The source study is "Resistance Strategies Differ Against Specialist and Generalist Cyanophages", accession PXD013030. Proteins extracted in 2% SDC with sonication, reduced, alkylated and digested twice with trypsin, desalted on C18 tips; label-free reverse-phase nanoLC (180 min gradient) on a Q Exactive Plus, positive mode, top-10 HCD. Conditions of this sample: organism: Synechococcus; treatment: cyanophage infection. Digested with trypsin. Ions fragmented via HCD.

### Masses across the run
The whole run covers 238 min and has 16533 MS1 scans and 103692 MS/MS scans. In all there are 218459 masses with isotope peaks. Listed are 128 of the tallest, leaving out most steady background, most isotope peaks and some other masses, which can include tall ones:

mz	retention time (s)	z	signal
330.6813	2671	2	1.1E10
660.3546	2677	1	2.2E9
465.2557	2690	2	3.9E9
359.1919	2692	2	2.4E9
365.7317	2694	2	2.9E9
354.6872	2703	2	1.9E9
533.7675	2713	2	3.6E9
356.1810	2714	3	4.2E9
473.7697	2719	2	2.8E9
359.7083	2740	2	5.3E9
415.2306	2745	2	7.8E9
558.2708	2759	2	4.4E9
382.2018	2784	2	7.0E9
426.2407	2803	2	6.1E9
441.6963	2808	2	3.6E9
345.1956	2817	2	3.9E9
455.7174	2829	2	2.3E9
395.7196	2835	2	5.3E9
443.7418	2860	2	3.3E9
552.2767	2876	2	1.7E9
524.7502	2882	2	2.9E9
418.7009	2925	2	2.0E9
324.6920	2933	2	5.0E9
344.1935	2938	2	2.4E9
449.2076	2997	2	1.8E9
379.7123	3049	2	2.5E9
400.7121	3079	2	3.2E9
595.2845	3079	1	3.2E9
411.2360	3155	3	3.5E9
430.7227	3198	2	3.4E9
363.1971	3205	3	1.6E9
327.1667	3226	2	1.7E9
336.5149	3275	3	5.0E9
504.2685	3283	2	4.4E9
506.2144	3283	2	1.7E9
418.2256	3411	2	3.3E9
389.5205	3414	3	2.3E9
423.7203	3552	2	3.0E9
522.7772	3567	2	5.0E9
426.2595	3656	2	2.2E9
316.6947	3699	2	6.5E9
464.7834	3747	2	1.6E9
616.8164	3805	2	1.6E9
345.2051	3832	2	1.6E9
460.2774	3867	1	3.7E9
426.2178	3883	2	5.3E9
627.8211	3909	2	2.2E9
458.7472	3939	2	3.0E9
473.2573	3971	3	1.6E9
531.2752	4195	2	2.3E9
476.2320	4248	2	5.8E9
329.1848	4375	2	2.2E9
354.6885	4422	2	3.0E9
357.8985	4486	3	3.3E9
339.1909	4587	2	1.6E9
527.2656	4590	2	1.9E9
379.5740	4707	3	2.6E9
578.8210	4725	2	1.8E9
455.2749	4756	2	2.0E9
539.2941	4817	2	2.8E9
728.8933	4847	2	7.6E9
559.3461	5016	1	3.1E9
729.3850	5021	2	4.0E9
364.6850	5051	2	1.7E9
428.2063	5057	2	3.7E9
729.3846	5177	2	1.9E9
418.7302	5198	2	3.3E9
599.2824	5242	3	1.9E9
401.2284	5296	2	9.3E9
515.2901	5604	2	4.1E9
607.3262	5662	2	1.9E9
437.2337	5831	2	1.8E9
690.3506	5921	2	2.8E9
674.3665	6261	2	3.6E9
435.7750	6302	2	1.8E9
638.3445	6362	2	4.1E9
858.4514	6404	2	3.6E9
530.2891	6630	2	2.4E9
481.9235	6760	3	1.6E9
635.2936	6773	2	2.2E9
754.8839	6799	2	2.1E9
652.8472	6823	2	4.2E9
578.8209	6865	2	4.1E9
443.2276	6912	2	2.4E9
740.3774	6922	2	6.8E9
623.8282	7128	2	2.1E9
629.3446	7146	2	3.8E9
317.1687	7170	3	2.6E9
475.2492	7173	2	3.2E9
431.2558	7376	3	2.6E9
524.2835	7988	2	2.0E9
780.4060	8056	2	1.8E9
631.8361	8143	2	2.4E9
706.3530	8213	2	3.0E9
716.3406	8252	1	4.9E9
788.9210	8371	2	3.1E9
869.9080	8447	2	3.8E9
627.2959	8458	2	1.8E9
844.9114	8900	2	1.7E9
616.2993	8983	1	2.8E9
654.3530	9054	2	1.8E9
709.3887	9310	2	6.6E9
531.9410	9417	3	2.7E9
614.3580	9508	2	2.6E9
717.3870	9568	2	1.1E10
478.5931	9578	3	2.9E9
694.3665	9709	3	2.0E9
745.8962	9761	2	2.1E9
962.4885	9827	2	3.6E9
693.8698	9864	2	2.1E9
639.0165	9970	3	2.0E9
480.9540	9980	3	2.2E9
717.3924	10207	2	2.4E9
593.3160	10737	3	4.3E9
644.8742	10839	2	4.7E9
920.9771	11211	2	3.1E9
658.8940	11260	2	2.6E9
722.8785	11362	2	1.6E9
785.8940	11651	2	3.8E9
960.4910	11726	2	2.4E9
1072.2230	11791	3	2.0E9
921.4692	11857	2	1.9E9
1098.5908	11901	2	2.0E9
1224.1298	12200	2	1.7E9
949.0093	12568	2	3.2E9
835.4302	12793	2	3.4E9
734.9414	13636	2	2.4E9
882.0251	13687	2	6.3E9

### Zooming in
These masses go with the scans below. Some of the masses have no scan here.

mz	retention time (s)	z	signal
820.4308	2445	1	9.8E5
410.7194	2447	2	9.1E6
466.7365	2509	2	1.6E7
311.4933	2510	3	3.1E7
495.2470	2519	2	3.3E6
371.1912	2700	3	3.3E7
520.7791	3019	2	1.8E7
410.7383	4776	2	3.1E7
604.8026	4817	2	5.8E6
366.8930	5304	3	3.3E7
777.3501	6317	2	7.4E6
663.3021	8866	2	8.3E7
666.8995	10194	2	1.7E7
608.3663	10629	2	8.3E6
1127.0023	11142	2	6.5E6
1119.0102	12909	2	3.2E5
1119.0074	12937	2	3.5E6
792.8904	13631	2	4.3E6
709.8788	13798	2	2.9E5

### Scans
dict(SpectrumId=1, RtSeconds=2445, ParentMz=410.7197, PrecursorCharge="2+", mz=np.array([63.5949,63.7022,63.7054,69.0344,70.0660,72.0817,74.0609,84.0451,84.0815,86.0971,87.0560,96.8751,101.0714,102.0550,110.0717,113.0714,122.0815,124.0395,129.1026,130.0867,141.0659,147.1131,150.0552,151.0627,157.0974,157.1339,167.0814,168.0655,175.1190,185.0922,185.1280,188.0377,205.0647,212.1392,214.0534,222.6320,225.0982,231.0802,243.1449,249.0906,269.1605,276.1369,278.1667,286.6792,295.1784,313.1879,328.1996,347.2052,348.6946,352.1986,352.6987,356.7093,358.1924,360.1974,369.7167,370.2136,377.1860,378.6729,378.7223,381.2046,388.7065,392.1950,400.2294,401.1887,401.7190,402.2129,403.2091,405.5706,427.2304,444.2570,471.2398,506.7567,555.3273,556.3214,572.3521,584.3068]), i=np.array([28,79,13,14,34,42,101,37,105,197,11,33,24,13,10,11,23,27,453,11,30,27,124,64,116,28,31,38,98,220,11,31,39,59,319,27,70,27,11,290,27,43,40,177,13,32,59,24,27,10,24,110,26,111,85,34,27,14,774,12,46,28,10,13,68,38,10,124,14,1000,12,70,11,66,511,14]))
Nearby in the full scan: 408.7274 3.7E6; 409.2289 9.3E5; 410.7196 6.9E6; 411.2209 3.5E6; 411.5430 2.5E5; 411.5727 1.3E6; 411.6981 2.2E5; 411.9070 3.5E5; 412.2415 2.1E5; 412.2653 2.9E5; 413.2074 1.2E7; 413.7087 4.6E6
Fragment assignments:
y4+	444.2570
precursor-CH4SO++	378.7223
y5+	572.3521
b2+	249.0906
b2-CH4SO+	185.0922
y5++	286.6792
y6++	360.1974
immonium K-NH3	84.0815
a1+	74.0609
y1+	175.1190
precursor-H2O++	401.7190
y6-CH4SO++	328.1996
y5-NH3++	278.1667
immonium P	70.0660
b3-CH4SO+	313.1879
b3+	377.1860
y4++	222.6320
b2-H2O+	231.0802
y3+	347.2052
y4-NH3+	427.2304
y5-NH3+	555.3273
Proposed peptides:
1. TM[Oxidation]KPTAR - probable, 90%

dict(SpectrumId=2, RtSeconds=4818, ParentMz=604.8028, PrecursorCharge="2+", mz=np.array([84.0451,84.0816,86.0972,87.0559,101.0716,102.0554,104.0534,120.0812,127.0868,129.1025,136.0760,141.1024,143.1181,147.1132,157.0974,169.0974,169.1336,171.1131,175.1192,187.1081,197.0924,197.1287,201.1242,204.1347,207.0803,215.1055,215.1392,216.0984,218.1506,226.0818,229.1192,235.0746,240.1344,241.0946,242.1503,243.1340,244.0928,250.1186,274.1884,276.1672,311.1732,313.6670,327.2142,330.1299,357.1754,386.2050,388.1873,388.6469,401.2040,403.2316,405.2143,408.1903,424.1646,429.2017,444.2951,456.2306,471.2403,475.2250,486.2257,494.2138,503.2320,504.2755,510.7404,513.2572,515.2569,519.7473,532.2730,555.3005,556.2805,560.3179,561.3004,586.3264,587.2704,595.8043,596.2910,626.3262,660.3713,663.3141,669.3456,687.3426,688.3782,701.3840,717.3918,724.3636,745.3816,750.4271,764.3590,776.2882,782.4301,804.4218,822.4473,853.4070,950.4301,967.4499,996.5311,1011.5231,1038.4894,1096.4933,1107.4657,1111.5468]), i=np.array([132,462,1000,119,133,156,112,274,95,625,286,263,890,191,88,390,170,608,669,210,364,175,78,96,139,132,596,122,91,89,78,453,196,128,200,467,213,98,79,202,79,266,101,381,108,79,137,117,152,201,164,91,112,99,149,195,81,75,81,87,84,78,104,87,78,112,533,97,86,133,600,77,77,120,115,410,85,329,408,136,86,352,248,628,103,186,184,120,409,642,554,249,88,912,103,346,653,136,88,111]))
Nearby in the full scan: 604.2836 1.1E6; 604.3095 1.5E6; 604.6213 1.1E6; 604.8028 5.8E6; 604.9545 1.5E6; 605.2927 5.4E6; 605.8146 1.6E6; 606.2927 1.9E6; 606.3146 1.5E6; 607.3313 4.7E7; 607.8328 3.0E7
Fragment assignments:
immonium L/I	86.0972
y9+	967.4499
a2+	143.1181
y1+	175.1192
y10+	1038.4894
y8+	804.4218
b2+	171.1131
y7+	717.3918
b3+	242.1503
y4+	444.2951
precursor-H2O++	595.8043
precursor-NH3++	596.2910
immonium M	104.0534
y10++	519.7473
y10-H2O++	510.7404
y9-NH3+	950.4301
y6+	660.3713
y2+	274.1884
y9-H2O++	475.2250
Proposed peptides:
1. AVAM[Dioxidation]SGTDGLVR - probable, 90%

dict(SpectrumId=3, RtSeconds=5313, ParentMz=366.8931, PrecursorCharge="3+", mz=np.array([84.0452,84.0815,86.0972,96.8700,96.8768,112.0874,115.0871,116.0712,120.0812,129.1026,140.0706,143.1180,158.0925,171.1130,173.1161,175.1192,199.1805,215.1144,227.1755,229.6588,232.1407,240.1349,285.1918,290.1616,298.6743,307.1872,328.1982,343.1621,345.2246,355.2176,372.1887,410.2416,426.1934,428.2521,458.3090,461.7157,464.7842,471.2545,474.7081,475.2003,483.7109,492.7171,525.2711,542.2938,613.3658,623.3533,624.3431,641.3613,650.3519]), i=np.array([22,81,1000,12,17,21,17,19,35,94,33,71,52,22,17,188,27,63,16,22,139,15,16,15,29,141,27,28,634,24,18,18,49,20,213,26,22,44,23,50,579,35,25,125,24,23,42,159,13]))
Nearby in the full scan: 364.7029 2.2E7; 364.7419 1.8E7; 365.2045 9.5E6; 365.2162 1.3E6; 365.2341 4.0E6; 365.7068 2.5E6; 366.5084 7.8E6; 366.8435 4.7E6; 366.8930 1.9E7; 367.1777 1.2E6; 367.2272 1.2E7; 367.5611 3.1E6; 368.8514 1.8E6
Fragment assignments:
immonium L/I	86.0972
y3+	345.2246
y4+	458.3090
y1+	175.1192
b6+	641.3613
y2+	232.1407
b5+	542.2938
immonium K-NH3	84.0815
a2+	143.1180
y2-NH3+	215.1144
y1-NH3+	158.0925
KENV internal	471.2545
ENV internal	343.1621
II-CO internal	199.1805
y3-NH3+	328.1982
b5-NH3+	525.2711
a6+	613.3658
b6-H2O+	623.3533
y4++	229.6588
immonium E-H2O	84.0452
b2+	171.1130
y8++	464.7842
immonium R-NH3	112.0874
b4+	428.2521
KEN internal	372.1887
b4-H2O+	410.2416
y3++	173.1161
II internal	227.1755
Proposed peptides:
1. GLKENVIIGR - secure, 99%

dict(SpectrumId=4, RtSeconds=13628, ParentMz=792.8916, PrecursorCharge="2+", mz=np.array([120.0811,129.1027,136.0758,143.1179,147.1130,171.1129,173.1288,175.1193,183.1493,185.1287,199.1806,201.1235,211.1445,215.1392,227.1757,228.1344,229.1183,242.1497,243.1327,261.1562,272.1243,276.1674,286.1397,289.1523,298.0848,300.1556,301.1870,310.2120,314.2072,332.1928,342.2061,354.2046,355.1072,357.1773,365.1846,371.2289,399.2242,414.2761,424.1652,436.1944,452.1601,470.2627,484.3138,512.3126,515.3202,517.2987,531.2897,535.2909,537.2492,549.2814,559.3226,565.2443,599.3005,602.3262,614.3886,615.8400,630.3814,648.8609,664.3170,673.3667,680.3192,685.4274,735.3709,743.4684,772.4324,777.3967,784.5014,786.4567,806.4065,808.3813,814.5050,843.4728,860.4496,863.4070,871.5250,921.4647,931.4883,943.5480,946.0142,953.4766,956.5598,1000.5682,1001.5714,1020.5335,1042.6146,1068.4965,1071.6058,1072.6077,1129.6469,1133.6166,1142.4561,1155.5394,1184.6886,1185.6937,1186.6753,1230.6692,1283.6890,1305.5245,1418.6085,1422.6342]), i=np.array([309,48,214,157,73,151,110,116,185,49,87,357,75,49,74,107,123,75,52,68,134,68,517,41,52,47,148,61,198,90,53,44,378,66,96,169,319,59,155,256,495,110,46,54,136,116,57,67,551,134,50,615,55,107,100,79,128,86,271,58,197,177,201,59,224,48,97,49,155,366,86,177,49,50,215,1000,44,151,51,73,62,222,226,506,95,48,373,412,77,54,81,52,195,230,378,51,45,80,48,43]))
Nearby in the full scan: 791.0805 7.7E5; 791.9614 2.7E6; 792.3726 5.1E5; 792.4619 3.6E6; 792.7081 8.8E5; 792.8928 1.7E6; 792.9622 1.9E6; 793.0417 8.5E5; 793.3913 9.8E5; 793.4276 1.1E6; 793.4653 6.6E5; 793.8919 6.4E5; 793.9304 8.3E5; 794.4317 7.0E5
Fragment assignments:
y7+	921.4647
b6+	565.2443
a6+	537.2492
y8+	1020.5335
b5+	452.1601
b4+	355.1072
y6+	808.3813
b7+	664.3170
y3+	436.1944
y5+	680.3192
a5+	424.1652
y4+	549.2814
y1+	175.1193
y10++	615.8400
y2+	276.1674
PLV internal	310.2120
y9+	1133.6166
b3+	298.0848
y10+	1230.6692
b8+	777.3967
Proposed peptides:
1. C[Pyro-carbamidomethyl]PGGPLVLQMIC[Carbamidomethyl]TR - favoured, 70%

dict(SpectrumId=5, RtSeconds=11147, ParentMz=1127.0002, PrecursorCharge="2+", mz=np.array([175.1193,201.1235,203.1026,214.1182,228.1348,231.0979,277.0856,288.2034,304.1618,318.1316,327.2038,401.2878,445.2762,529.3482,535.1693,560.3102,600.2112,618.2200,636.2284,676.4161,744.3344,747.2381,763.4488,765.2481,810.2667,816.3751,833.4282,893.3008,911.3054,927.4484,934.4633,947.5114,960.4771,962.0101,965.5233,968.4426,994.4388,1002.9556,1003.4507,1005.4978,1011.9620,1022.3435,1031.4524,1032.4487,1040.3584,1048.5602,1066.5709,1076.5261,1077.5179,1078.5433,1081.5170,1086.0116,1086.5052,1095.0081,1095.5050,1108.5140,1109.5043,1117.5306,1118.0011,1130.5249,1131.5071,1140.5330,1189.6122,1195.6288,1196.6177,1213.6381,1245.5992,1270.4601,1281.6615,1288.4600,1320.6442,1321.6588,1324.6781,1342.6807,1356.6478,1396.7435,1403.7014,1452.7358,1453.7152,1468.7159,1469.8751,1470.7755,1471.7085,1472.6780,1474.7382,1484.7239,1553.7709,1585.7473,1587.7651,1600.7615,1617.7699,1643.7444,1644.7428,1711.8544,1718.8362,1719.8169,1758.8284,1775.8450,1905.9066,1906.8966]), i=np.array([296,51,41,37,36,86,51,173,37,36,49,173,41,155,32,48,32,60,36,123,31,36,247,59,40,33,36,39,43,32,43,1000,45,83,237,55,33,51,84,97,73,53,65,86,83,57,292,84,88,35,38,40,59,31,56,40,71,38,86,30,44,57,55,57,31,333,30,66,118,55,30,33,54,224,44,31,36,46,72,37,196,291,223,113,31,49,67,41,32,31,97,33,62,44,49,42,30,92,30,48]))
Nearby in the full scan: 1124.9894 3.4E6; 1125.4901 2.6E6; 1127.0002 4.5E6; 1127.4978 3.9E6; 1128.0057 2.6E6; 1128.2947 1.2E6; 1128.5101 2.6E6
Fragment assignments:
y7-H2O+	947.5114
y9+	1213.6381
y1+	175.1193
y8+	1066.5709
y6+	763.4488
y7+	965.5233
y10+	1342.6807
y2+	288.2034
y3+	401.2878
y4+	529.3482
y5+	676.4161
y12+	1617.7699
y14+	1775.8450
b2+	231.0979
precursor-H2O++	1118.0011
y16-NH3++	1003.4507
b9+	1040.3584
y16++	1011.9620
y11-NH3+	1453.7152
y12-CH4SO+	1553.7709
b6-H2O+	618.2200
b7-H2O+	765.2481
y9-H2O+	1195.6288
y8-H2O+	1048.5602
precursor-CH4SO++ isotope	1095.5050
y15++	968.4426
y10-H2O+	1324.6781
y16-H2O++	1002.9556
y13+	1718.8362
y11-H2O+	1452.7358
y14-CH4SO+	1711.8544
a2+	203.1026
b6+	636.2284
b3+	318.1316
y12-NH3+	1600.7615
y9-NH3+	1196.6177
precursor-CH4SO++	1095.0081
y14-NH3+	1758.8284
Proposed peptides:
1. TESC[Carbamidomethyl]GTM[Oxidation]QEFTW[Oxidation]SFQLLR - probable, 90%

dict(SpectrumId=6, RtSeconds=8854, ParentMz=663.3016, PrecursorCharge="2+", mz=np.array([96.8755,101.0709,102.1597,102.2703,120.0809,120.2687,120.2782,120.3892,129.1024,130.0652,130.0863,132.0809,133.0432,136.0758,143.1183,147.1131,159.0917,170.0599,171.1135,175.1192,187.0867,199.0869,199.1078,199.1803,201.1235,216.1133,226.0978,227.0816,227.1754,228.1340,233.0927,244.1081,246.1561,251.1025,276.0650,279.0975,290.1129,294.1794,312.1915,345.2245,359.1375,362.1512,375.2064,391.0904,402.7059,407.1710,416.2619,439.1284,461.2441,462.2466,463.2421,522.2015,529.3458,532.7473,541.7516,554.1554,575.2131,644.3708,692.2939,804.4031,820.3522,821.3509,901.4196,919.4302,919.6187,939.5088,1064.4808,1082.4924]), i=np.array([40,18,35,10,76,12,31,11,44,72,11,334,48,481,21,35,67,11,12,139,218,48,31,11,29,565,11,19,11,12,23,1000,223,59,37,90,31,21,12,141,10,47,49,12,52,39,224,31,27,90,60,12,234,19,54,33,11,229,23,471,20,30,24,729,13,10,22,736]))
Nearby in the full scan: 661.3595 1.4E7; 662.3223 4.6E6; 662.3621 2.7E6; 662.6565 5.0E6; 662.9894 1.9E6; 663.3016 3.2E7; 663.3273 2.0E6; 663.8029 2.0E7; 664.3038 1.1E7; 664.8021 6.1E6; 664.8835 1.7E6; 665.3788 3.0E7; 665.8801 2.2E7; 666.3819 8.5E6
Fragment assignments:
b2+	244.1081
y9+	1082.4924
y8+	919.4302
a2+	216.1133
immonium Y	136.0758
y7+	804.4031
y5+	529.3458
y6+	644.3708
y4+	416.2619
y2+	246.1561
y3+	345.2245
y1+	175.1192
YD internal	279.0975
immonium W	159.0917
YD-CO internal	251.1025
y9++	541.7516
y7++	402.7059
immonium C(cam)	133.0432
b3+	407.1710
DC[Carbamidomethyl] internal	276.0650
YDC[Carbamidomethyl]D internal	554.1554
YDC[Carbamidomethyl] internal	439.1284
y8-H2O+	901.4196
y9-H2O+	1064.4808
AV-CO internal	143.1183
y9-H2O++	532.7473
b4+	522.2015
AV internal	171.1135
DC[Carbamidomethyl]D internal	391.0904
b2-H2O+	226.0978
Proposed peptides:
1. GWYDC[Carbamidomethyl]DLAVAR - secure, 99%

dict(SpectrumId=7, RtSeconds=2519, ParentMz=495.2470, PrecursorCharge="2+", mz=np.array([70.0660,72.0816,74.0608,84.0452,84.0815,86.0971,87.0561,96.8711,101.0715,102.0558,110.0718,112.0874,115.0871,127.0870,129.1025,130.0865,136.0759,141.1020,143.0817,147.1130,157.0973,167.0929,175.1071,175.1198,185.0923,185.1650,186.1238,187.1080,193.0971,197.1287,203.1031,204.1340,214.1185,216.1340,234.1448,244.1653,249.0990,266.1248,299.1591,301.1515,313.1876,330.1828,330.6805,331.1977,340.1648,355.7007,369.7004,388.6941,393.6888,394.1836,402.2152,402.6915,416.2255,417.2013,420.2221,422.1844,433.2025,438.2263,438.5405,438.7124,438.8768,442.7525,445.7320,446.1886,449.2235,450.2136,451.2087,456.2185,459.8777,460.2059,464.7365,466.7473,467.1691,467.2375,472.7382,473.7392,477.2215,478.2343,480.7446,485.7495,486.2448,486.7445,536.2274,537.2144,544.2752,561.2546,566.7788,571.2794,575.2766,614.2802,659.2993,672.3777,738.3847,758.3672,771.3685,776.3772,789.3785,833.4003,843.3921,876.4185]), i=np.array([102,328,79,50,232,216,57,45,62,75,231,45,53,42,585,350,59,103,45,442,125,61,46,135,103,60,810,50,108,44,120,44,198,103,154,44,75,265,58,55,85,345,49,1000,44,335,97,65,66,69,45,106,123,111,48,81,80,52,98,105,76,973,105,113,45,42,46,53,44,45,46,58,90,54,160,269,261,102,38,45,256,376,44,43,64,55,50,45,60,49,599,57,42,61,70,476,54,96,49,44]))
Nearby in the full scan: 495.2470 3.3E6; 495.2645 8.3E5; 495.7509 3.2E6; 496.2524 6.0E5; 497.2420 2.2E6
Fragment assignments:
y3+	331.1977
a2+	186.1238
b6+	659.2993
y1-H2O+	129.1025
y7+	776.3772
y1+	147.1130
y1-NH3+	130.0865
immonium V	72.0816
precursor-H2O++	486.2448
immonium K-NH3	84.0815
b2+	214.1185
y2+	234.1448
PS-CO internal	157.0973
SKDD internal	446.1886
PS internal	185.0923
y2-H2O+	216.1340
immonium P	70.0660
y3-H2O+	313.1876
y7++	388.6941
b5+	544.2752
y7-H2O+	758.3672
a1+	87.0561
y5+	561.2546
b3+	301.1515
y8++	438.2263
VS internal	187.1080
b8+	843.3921
Proposed peptides:
1. [Carbamidomethyl]-GVSKDDPSK - probable, 85%

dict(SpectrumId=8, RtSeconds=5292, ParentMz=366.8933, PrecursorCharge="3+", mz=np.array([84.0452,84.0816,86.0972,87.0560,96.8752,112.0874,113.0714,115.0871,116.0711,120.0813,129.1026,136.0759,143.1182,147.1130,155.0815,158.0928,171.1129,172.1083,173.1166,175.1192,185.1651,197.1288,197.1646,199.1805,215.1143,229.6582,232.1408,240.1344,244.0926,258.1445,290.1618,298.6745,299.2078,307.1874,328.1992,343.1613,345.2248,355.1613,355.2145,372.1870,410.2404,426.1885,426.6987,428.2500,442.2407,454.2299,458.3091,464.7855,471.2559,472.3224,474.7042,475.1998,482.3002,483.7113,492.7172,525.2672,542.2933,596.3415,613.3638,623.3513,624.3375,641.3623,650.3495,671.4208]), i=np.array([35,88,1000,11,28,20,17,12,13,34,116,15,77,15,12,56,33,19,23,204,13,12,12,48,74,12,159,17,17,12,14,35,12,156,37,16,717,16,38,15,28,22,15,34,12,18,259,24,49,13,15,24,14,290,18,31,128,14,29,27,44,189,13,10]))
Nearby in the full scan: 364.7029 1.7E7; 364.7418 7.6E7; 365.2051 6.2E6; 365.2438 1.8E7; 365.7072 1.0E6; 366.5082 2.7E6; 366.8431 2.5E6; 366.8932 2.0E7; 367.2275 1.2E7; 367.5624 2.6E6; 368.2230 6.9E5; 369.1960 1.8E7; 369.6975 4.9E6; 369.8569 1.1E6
The same precursor as scan 3 and at about the same time. Shared peaks include that scan's b6+, y1+, y2+, y3+, y3++, y4+, y4++ and y8++.
Fragment assignments:
immonium L/I	86.0972
y3+	345.2248
y4+	458.3091
y1+	175.1192
b6+	641.3623
y2+	232.1408
b5+	542.2933
immonium K-NH3	84.0816
a2+	143.1182
y2-NH3+	215.1143
y1-NH3+	158.0928
KENV internal	471.2559
b6-NH3+	624.3375
y3-NH3+	328.1992
immonium E-H2O	84.0452
b4+	428.2500
b2+	171.1129
b5-NH3+	525.2672
a6+	613.3638
b4-H2O+	410.2404
b6-H2O+	623.3513
y8++	464.7855
y3++	173.1166
immonium R-NH3	112.0874
KE-H2O internal	240.1344
EN internal	244.0926
ENV internal	343.1613
KEN internal	372.1870
y4++	229.6582
KE internal	258.1445
b3+	299.2078
immonium N	87.0560
y6+	671.4208
Proposed peptides:
1. GLKENVIIGR - secure, 99%

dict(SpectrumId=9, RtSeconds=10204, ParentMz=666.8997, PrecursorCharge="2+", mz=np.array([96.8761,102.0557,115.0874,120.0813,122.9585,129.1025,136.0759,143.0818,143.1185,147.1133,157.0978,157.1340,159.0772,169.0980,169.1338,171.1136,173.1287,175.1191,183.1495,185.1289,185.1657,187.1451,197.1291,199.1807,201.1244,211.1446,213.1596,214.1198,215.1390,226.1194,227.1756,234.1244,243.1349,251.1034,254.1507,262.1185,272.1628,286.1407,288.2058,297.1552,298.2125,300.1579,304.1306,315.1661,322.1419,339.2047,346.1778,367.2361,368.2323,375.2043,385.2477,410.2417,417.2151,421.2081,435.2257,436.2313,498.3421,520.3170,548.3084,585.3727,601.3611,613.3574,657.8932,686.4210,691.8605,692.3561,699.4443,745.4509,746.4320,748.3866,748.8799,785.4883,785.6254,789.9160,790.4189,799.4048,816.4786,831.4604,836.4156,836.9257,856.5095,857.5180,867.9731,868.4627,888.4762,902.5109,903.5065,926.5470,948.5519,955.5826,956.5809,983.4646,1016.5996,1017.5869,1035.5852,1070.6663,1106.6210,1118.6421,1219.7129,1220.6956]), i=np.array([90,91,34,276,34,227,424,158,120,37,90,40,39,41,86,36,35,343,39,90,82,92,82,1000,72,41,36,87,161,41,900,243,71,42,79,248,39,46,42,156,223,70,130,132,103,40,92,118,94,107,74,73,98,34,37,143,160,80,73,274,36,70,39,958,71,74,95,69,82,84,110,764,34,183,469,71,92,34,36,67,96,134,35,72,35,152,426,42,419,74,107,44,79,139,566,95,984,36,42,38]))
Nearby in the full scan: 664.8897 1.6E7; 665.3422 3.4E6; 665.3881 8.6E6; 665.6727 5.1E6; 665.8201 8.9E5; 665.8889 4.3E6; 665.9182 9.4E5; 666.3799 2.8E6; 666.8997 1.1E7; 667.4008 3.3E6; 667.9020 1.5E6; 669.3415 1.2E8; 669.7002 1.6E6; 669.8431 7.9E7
Fragment assignments:
a2+	199.1807
y10+	1106.6210
y6+	686.4210
b2+	227.1756
y7+	785.4883
y9+	1035.5852
immonium Y	136.0759
y8+	948.5519
y1+	175.1191
y5+	585.3727
b3+	298.2125
y4+	498.3421
ASY-H2O internal	304.1306
b4-H2O+	367.2361
ASY internal	322.1419
LA internal	185.1289
a5+	520.3170
LAS-H2O internal	254.1507
b4+	385.2477
b5+	548.3084
VT internal	201.1244
TSP internal	286.1407
SY internal	251.1034
y2+	288.2058
y11+	1219.7129
PL internal	211.1446
LA-CO internal	157.1340
AS internal	159.0772
PL-CO internal	183.1495
LAS internal	272.1628
precursor-H2O++	657.8932
LASY internal	435.2257
VT-CO internal	173.1287
ASYV internal	421.2081
Proposed peptides:
1. ILASYVTSPLLR - secure, 99%

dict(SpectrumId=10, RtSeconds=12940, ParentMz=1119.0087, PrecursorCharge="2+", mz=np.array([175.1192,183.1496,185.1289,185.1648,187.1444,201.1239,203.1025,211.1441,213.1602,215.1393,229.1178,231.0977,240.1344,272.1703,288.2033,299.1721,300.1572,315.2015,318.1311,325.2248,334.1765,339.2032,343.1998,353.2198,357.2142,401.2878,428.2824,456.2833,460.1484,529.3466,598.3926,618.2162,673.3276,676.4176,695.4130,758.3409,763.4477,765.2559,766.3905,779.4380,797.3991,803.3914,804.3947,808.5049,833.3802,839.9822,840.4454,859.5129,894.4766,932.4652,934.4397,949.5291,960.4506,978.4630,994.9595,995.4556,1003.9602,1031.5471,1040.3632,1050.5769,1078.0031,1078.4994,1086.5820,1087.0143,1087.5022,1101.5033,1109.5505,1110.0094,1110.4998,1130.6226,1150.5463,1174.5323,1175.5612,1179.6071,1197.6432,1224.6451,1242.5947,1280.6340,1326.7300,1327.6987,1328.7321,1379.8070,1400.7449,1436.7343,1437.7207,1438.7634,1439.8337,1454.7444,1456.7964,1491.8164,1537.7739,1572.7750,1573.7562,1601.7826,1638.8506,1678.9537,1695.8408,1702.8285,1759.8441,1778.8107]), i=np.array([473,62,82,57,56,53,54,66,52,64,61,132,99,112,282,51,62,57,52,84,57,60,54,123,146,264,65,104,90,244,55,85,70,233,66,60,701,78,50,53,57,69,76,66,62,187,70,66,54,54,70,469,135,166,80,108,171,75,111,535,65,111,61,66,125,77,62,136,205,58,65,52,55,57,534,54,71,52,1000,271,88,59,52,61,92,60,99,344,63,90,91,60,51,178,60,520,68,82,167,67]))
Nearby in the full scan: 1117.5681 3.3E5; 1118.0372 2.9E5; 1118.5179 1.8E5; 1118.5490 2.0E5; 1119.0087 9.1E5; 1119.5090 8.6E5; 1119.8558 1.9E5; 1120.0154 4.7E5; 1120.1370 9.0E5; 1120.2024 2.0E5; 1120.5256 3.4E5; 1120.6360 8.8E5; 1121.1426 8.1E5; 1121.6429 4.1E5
Relative to scan 5, this peptide measures about 15.98 Da lighter. Recurring here: that scan's b3+, b9+, y1+, y2+, y3+, y4+, y5+ and y6+. Moved by the same mass: that scan's y7+ to 949.5291, y8+ to 1050.5769, y9+ to 1197.6432, y12+ to 1601.7826, y13+ to 1702.8285.
Fragment assignments:
y6+	763.4477
y8+	1050.5769
y9+	1197.6432
y1+	175.1192
y7+	949.5291
y11+	1454.7444
y2+	288.2033
y3+	401.2878
y4+	529.3466
y5+	676.4176
precursor-NH3++	1110.4998
y12+	1601.7826
y16++	1003.9602
y14+	1759.8441
precursor-H2O++	1110.0094
y15++	960.4506
b2+	231.0977
b9+	1040.3632
y16-NH3++	995.4556
y11-NH3+	1437.7207
y12-CH4SO+	1537.7739
b4-H2O+	460.1484
b6-H2O+	618.2162
y13+	1702.8285
y16-H2O++	994.9595
b7-H2O+	765.2559
y14-CH4SO+	1695.8408
y11-H2O+	1436.7343
a2+	203.1025
b3+	318.1311
Proposed peptides:
1. TESC[Carbamidomethyl]GTM[Oxidation]QEFTWSFQLLR - secure, 99%

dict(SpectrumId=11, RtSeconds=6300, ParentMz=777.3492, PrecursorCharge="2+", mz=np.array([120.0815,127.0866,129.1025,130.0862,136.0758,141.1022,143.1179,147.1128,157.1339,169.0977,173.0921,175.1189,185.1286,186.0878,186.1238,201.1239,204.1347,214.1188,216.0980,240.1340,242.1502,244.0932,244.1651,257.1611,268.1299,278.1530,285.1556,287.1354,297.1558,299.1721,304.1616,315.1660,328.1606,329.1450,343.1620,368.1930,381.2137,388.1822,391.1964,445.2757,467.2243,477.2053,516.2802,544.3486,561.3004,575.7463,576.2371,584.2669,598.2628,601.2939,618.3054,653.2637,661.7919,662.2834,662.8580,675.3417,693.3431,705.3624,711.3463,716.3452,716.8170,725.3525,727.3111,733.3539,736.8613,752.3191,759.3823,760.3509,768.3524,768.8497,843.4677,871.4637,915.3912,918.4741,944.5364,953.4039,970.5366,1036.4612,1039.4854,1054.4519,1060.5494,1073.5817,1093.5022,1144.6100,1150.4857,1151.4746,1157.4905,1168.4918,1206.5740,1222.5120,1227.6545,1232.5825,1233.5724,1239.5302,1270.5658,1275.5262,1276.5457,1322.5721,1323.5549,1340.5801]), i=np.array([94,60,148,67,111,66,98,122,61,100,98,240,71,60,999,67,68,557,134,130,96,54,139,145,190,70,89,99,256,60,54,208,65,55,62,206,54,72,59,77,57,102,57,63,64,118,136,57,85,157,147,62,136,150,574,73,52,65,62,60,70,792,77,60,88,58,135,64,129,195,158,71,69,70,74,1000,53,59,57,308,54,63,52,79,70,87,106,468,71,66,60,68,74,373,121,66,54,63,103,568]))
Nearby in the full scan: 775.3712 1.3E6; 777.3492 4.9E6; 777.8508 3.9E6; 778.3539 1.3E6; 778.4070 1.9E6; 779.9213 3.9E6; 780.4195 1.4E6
Fragment assignments:
y7+	953.4039
a2+	186.1238
y11+	1340.5801
b2+	214.1188
y9+	1168.4918
y10+	1239.5302
y8+	1054.4519
b3-H2O+	297.1558
y1+	175.1189
b3+	315.1660
b4-H2O+	368.1930
b6+	601.2939
y11-NH3++	662.2834
y11-H2O++	661.7919
y9-NH3++	576.2371
NT internal	216.0980
y9-H2O++	575.7463
immonium Y	136.0758
y11-NH3+	1323.5549
y7++	477.2053
y2-NH3+	287.1354
TA internal	173.0921
y9-NH3+	1151.4746
y4+	598.2628
y5+	727.3111
TANT internal	388.1822
y9-H2O+	1150.4857
VT internal	201.1239
y10-NH3+	1222.5120
y11-H2O+	1322.5721
AN internal	186.0878
y3+	467.2243
b6-NH3+	584.2669
y2+	304.1616
Proposed peptides:
1. NVTANTPEEMYER - secure, 99%

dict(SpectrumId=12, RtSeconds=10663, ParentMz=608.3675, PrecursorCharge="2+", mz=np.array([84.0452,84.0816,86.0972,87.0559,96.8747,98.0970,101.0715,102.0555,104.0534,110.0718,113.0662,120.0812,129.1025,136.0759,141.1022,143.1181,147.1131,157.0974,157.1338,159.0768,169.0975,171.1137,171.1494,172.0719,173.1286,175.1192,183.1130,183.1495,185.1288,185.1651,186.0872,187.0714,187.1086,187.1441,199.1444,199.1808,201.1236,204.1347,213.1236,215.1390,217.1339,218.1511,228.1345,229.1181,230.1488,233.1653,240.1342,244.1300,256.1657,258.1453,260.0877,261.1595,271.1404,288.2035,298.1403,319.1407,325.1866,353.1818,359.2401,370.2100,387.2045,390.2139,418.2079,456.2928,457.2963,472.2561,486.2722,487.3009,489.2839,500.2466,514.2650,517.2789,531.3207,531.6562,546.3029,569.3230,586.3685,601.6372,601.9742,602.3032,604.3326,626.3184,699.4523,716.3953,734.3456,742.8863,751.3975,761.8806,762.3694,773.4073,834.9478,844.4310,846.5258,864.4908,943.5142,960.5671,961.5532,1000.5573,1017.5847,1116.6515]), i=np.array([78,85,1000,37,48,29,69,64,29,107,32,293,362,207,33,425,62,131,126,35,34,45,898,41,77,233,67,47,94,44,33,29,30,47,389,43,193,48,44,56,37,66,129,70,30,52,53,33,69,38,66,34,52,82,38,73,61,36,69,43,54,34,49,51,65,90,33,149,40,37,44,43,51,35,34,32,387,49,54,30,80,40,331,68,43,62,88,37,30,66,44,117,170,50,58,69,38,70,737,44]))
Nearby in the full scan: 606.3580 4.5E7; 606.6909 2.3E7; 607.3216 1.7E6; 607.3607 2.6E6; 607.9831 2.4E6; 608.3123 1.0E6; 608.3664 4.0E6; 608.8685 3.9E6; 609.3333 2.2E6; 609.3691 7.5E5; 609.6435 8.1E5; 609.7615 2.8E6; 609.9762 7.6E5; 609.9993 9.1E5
Fragment assignments:
immonium L/I	86.0972
a2+	171.1494
y9+	1017.5847
b2+	199.1444
y5+	586.3685
VG-CO internal	129.1025
y6+	699.4523
immonium F	120.0812
y1+	175.1192
y7+	846.5258
y4+	487.3009
VG internal	157.0974
VQ internal	228.1345
AL-CO internal	157.1338
AL internal	185.1288
y2+	288.2035
immonium Q-NH3	84.0452
GNF internal	319.1407
y9-NH3+	1000.5573
immonium Q	101.0715
y3+	359.2401
y8+	960.5671
b3+	256.1657
FI-CO internal	233.1653
VGN internal	271.1404
VGNF internal	418.2079
y10+	1116.6515
b5+	517.2789
b4+	370.2100
GN internal	172.0719
a5+	489.2839
immonium N	87.0559
b5-NH3+	500.2466
b4-NH3+	353.1818
FI internal	261.1595
Proposed peptides:
1. VVGNFIVQALR - secure, 99%

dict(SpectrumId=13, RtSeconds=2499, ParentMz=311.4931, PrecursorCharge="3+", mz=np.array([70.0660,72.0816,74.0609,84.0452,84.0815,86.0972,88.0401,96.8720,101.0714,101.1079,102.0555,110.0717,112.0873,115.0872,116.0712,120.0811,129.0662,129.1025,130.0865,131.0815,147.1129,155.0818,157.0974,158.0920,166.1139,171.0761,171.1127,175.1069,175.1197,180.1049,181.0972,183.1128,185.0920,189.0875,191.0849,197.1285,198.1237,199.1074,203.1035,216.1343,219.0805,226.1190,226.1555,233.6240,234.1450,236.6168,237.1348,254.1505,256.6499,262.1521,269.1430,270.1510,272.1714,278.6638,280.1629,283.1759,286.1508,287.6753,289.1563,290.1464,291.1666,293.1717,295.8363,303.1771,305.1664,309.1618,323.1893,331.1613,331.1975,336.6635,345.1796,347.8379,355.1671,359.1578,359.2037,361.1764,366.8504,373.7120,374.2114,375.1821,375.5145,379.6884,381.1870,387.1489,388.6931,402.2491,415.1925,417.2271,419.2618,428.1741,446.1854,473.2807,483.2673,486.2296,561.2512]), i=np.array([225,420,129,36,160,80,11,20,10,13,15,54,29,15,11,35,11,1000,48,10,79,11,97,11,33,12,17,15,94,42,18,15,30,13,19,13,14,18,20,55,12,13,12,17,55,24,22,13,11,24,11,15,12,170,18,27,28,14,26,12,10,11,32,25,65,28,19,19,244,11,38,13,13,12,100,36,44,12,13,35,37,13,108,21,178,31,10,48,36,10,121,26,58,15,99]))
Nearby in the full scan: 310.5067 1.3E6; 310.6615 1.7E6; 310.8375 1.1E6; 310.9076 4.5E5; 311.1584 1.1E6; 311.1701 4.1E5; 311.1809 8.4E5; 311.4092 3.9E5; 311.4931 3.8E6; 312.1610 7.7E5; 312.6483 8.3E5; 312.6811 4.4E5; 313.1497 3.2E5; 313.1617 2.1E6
Relative to scan 7, this peptide measures about 57.02 Da lighter. Shared peaks include scan 7's y1+, y2+, y3+, y5+ and y7++. Shifted by that mass: that scan's b2+ to 157.0974.
Fragment assignments:
a2+	129.1025
immonium V	72.0816
y3+	331.1975
immonium P	70.0660
y7++	388.6931
immonium K-NH3	84.0815
y1++	74.0609
SKDD internal	446.1854
y5+	561.2512
b2+	157.0974
y1+	147.1129
a3+	216.1343
y2+	234.1450
y1-NH3+	130.0865
y6++	345.1796
PS internal	185.0920
SKD internal	331.1613
y7-H2O++	379.6884
immonium K	101.1079
b3-H2O+	226.1190
KDD internal	359.1578
immonium D	88.0401
y6-NH3++	336.6635
Proposed peptides:
1. GVSKDDPSK - probable, 85%

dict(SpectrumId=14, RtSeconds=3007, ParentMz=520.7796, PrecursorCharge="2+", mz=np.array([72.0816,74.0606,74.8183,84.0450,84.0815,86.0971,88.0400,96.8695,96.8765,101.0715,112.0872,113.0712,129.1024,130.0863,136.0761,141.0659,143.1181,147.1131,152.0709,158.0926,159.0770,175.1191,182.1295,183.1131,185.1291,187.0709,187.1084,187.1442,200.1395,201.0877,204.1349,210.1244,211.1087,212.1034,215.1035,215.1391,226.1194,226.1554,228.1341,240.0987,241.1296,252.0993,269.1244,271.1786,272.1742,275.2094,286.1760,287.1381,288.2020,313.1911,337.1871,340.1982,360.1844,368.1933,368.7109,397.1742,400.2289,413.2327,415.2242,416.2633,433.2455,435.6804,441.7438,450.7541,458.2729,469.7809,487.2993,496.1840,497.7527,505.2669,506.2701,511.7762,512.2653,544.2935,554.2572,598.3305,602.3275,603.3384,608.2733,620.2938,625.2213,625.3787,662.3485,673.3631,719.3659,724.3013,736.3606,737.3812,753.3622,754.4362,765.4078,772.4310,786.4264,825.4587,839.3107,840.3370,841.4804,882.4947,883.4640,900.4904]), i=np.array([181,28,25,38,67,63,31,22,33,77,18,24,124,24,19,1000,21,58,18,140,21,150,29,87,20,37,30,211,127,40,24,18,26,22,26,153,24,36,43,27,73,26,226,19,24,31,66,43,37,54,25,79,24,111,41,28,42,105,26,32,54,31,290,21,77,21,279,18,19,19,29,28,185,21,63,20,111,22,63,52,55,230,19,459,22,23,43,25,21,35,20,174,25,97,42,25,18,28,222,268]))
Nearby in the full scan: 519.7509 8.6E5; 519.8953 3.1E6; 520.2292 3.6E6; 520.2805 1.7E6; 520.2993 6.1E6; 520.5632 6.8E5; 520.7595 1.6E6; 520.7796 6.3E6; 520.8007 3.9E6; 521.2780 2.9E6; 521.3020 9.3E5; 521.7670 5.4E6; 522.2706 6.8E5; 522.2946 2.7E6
Fragment assignments: no assignments
Proposed peptides: none found

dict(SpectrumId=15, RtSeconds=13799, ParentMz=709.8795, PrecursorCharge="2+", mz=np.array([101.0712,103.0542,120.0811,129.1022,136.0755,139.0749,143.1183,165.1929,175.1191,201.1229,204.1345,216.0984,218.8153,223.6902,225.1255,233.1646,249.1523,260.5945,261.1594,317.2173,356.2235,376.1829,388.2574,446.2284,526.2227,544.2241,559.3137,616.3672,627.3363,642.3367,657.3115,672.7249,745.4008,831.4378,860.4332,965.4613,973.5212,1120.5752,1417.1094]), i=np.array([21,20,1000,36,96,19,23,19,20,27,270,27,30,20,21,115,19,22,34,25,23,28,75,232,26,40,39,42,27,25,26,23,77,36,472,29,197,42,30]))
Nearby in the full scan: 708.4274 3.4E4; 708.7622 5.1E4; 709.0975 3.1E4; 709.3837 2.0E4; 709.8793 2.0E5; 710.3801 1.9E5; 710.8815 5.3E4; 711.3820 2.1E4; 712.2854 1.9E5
Fragment assignments: no assignments
Proposed peptides: no reliable match

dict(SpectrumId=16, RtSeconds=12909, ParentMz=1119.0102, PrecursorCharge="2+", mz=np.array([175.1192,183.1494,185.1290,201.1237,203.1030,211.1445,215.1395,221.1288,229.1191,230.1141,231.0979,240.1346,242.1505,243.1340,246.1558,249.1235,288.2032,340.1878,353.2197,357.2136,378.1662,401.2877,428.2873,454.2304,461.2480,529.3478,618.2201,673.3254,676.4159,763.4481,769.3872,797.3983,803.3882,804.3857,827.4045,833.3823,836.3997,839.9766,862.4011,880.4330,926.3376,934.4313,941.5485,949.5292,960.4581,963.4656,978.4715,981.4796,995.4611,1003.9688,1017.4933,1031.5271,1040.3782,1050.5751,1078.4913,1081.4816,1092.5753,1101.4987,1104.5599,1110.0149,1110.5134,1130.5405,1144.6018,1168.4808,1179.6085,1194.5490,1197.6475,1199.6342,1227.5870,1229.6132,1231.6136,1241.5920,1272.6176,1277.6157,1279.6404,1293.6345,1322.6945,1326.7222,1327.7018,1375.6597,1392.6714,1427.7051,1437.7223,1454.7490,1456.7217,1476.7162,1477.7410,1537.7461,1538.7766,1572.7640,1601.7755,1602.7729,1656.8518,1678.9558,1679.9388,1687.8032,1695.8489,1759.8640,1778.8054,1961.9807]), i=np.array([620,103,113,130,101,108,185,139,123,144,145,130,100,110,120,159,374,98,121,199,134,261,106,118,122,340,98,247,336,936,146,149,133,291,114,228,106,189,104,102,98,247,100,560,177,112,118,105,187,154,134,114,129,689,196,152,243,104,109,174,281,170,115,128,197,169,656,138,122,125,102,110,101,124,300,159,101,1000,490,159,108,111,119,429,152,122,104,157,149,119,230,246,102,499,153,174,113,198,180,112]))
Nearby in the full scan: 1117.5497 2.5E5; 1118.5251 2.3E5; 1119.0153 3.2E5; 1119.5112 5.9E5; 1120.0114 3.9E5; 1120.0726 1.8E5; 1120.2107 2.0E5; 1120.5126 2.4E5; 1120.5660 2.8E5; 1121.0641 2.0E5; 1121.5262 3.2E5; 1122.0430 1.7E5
Same precursor as scan 10. Shared peaks include that scan's y7+, y8+, y9+, y11+, y12+, y14+, y15++ and y16++.
Fragment assignments:
y6+	763.4481
y8+	1050.5751
y9+	1197.6475
y1+	175.1192
y7+	949.5292
y11+	1454.7490
y2+	288.2032
y4+	529.3478
y5+	676.4159
precursor-H2O++ isotope	1110.5134
y3+	401.2877
y12+ isotope	1602.7729
y12+	1601.7755
y14+	1759.8640
y16-NH3++	995.4611
y15++	960.4581
precursor-H2O++	1110.0149
y16++	1003.9688
b2+	231.0979
EFT internal	378.1662
b9+	1040.3782
y11-NH3+	1437.7223
y14-CH4SO+	1695.8489
y14++	880.4330
a2+	203.1030
b6-H2O+	618.2201
Proposed peptides:
1. TESC[Carbamidomethyl]GTM[Oxidation]QEFTWSFQLLR - secure, 99%

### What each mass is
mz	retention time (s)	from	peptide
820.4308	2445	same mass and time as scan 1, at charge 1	TM[Oxidation]KPTAR
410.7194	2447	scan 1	TM[Oxidation]KPTAR
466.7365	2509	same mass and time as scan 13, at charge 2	GVSKDDPSK
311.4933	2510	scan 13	GVSKDDPSK
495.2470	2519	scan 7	[Carbamidomethyl]-GVSKDDPSK
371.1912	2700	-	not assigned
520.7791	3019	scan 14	not assigned
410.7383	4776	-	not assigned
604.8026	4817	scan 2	AVAM[Dioxidation]SGTDGLVR
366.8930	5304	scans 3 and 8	GLKENVIIGR
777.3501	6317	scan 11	NVTANTPEEMYER
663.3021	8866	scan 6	GWYDC[Carbamidomethyl]DLAVAR
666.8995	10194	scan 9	ILASYVTSPLLR
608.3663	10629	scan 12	VVGNFIVQALR
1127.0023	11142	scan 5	TESC[Carbamidomethyl]GTM[Oxidation]QEFTW[Oxidation]SFQLLR
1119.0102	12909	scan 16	TESC[Carbamidomethyl]GTM[Oxidation]QEFTWSFQLLR
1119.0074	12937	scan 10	TESC[Carbamidomethyl]GTM[Oxidation]QEFTWSFQLLR
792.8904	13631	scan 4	C[Pyro-carbamidomethyl]PGGPLVLQMIC[Carbamidomethyl]TR (uncertain)
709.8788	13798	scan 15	not assigned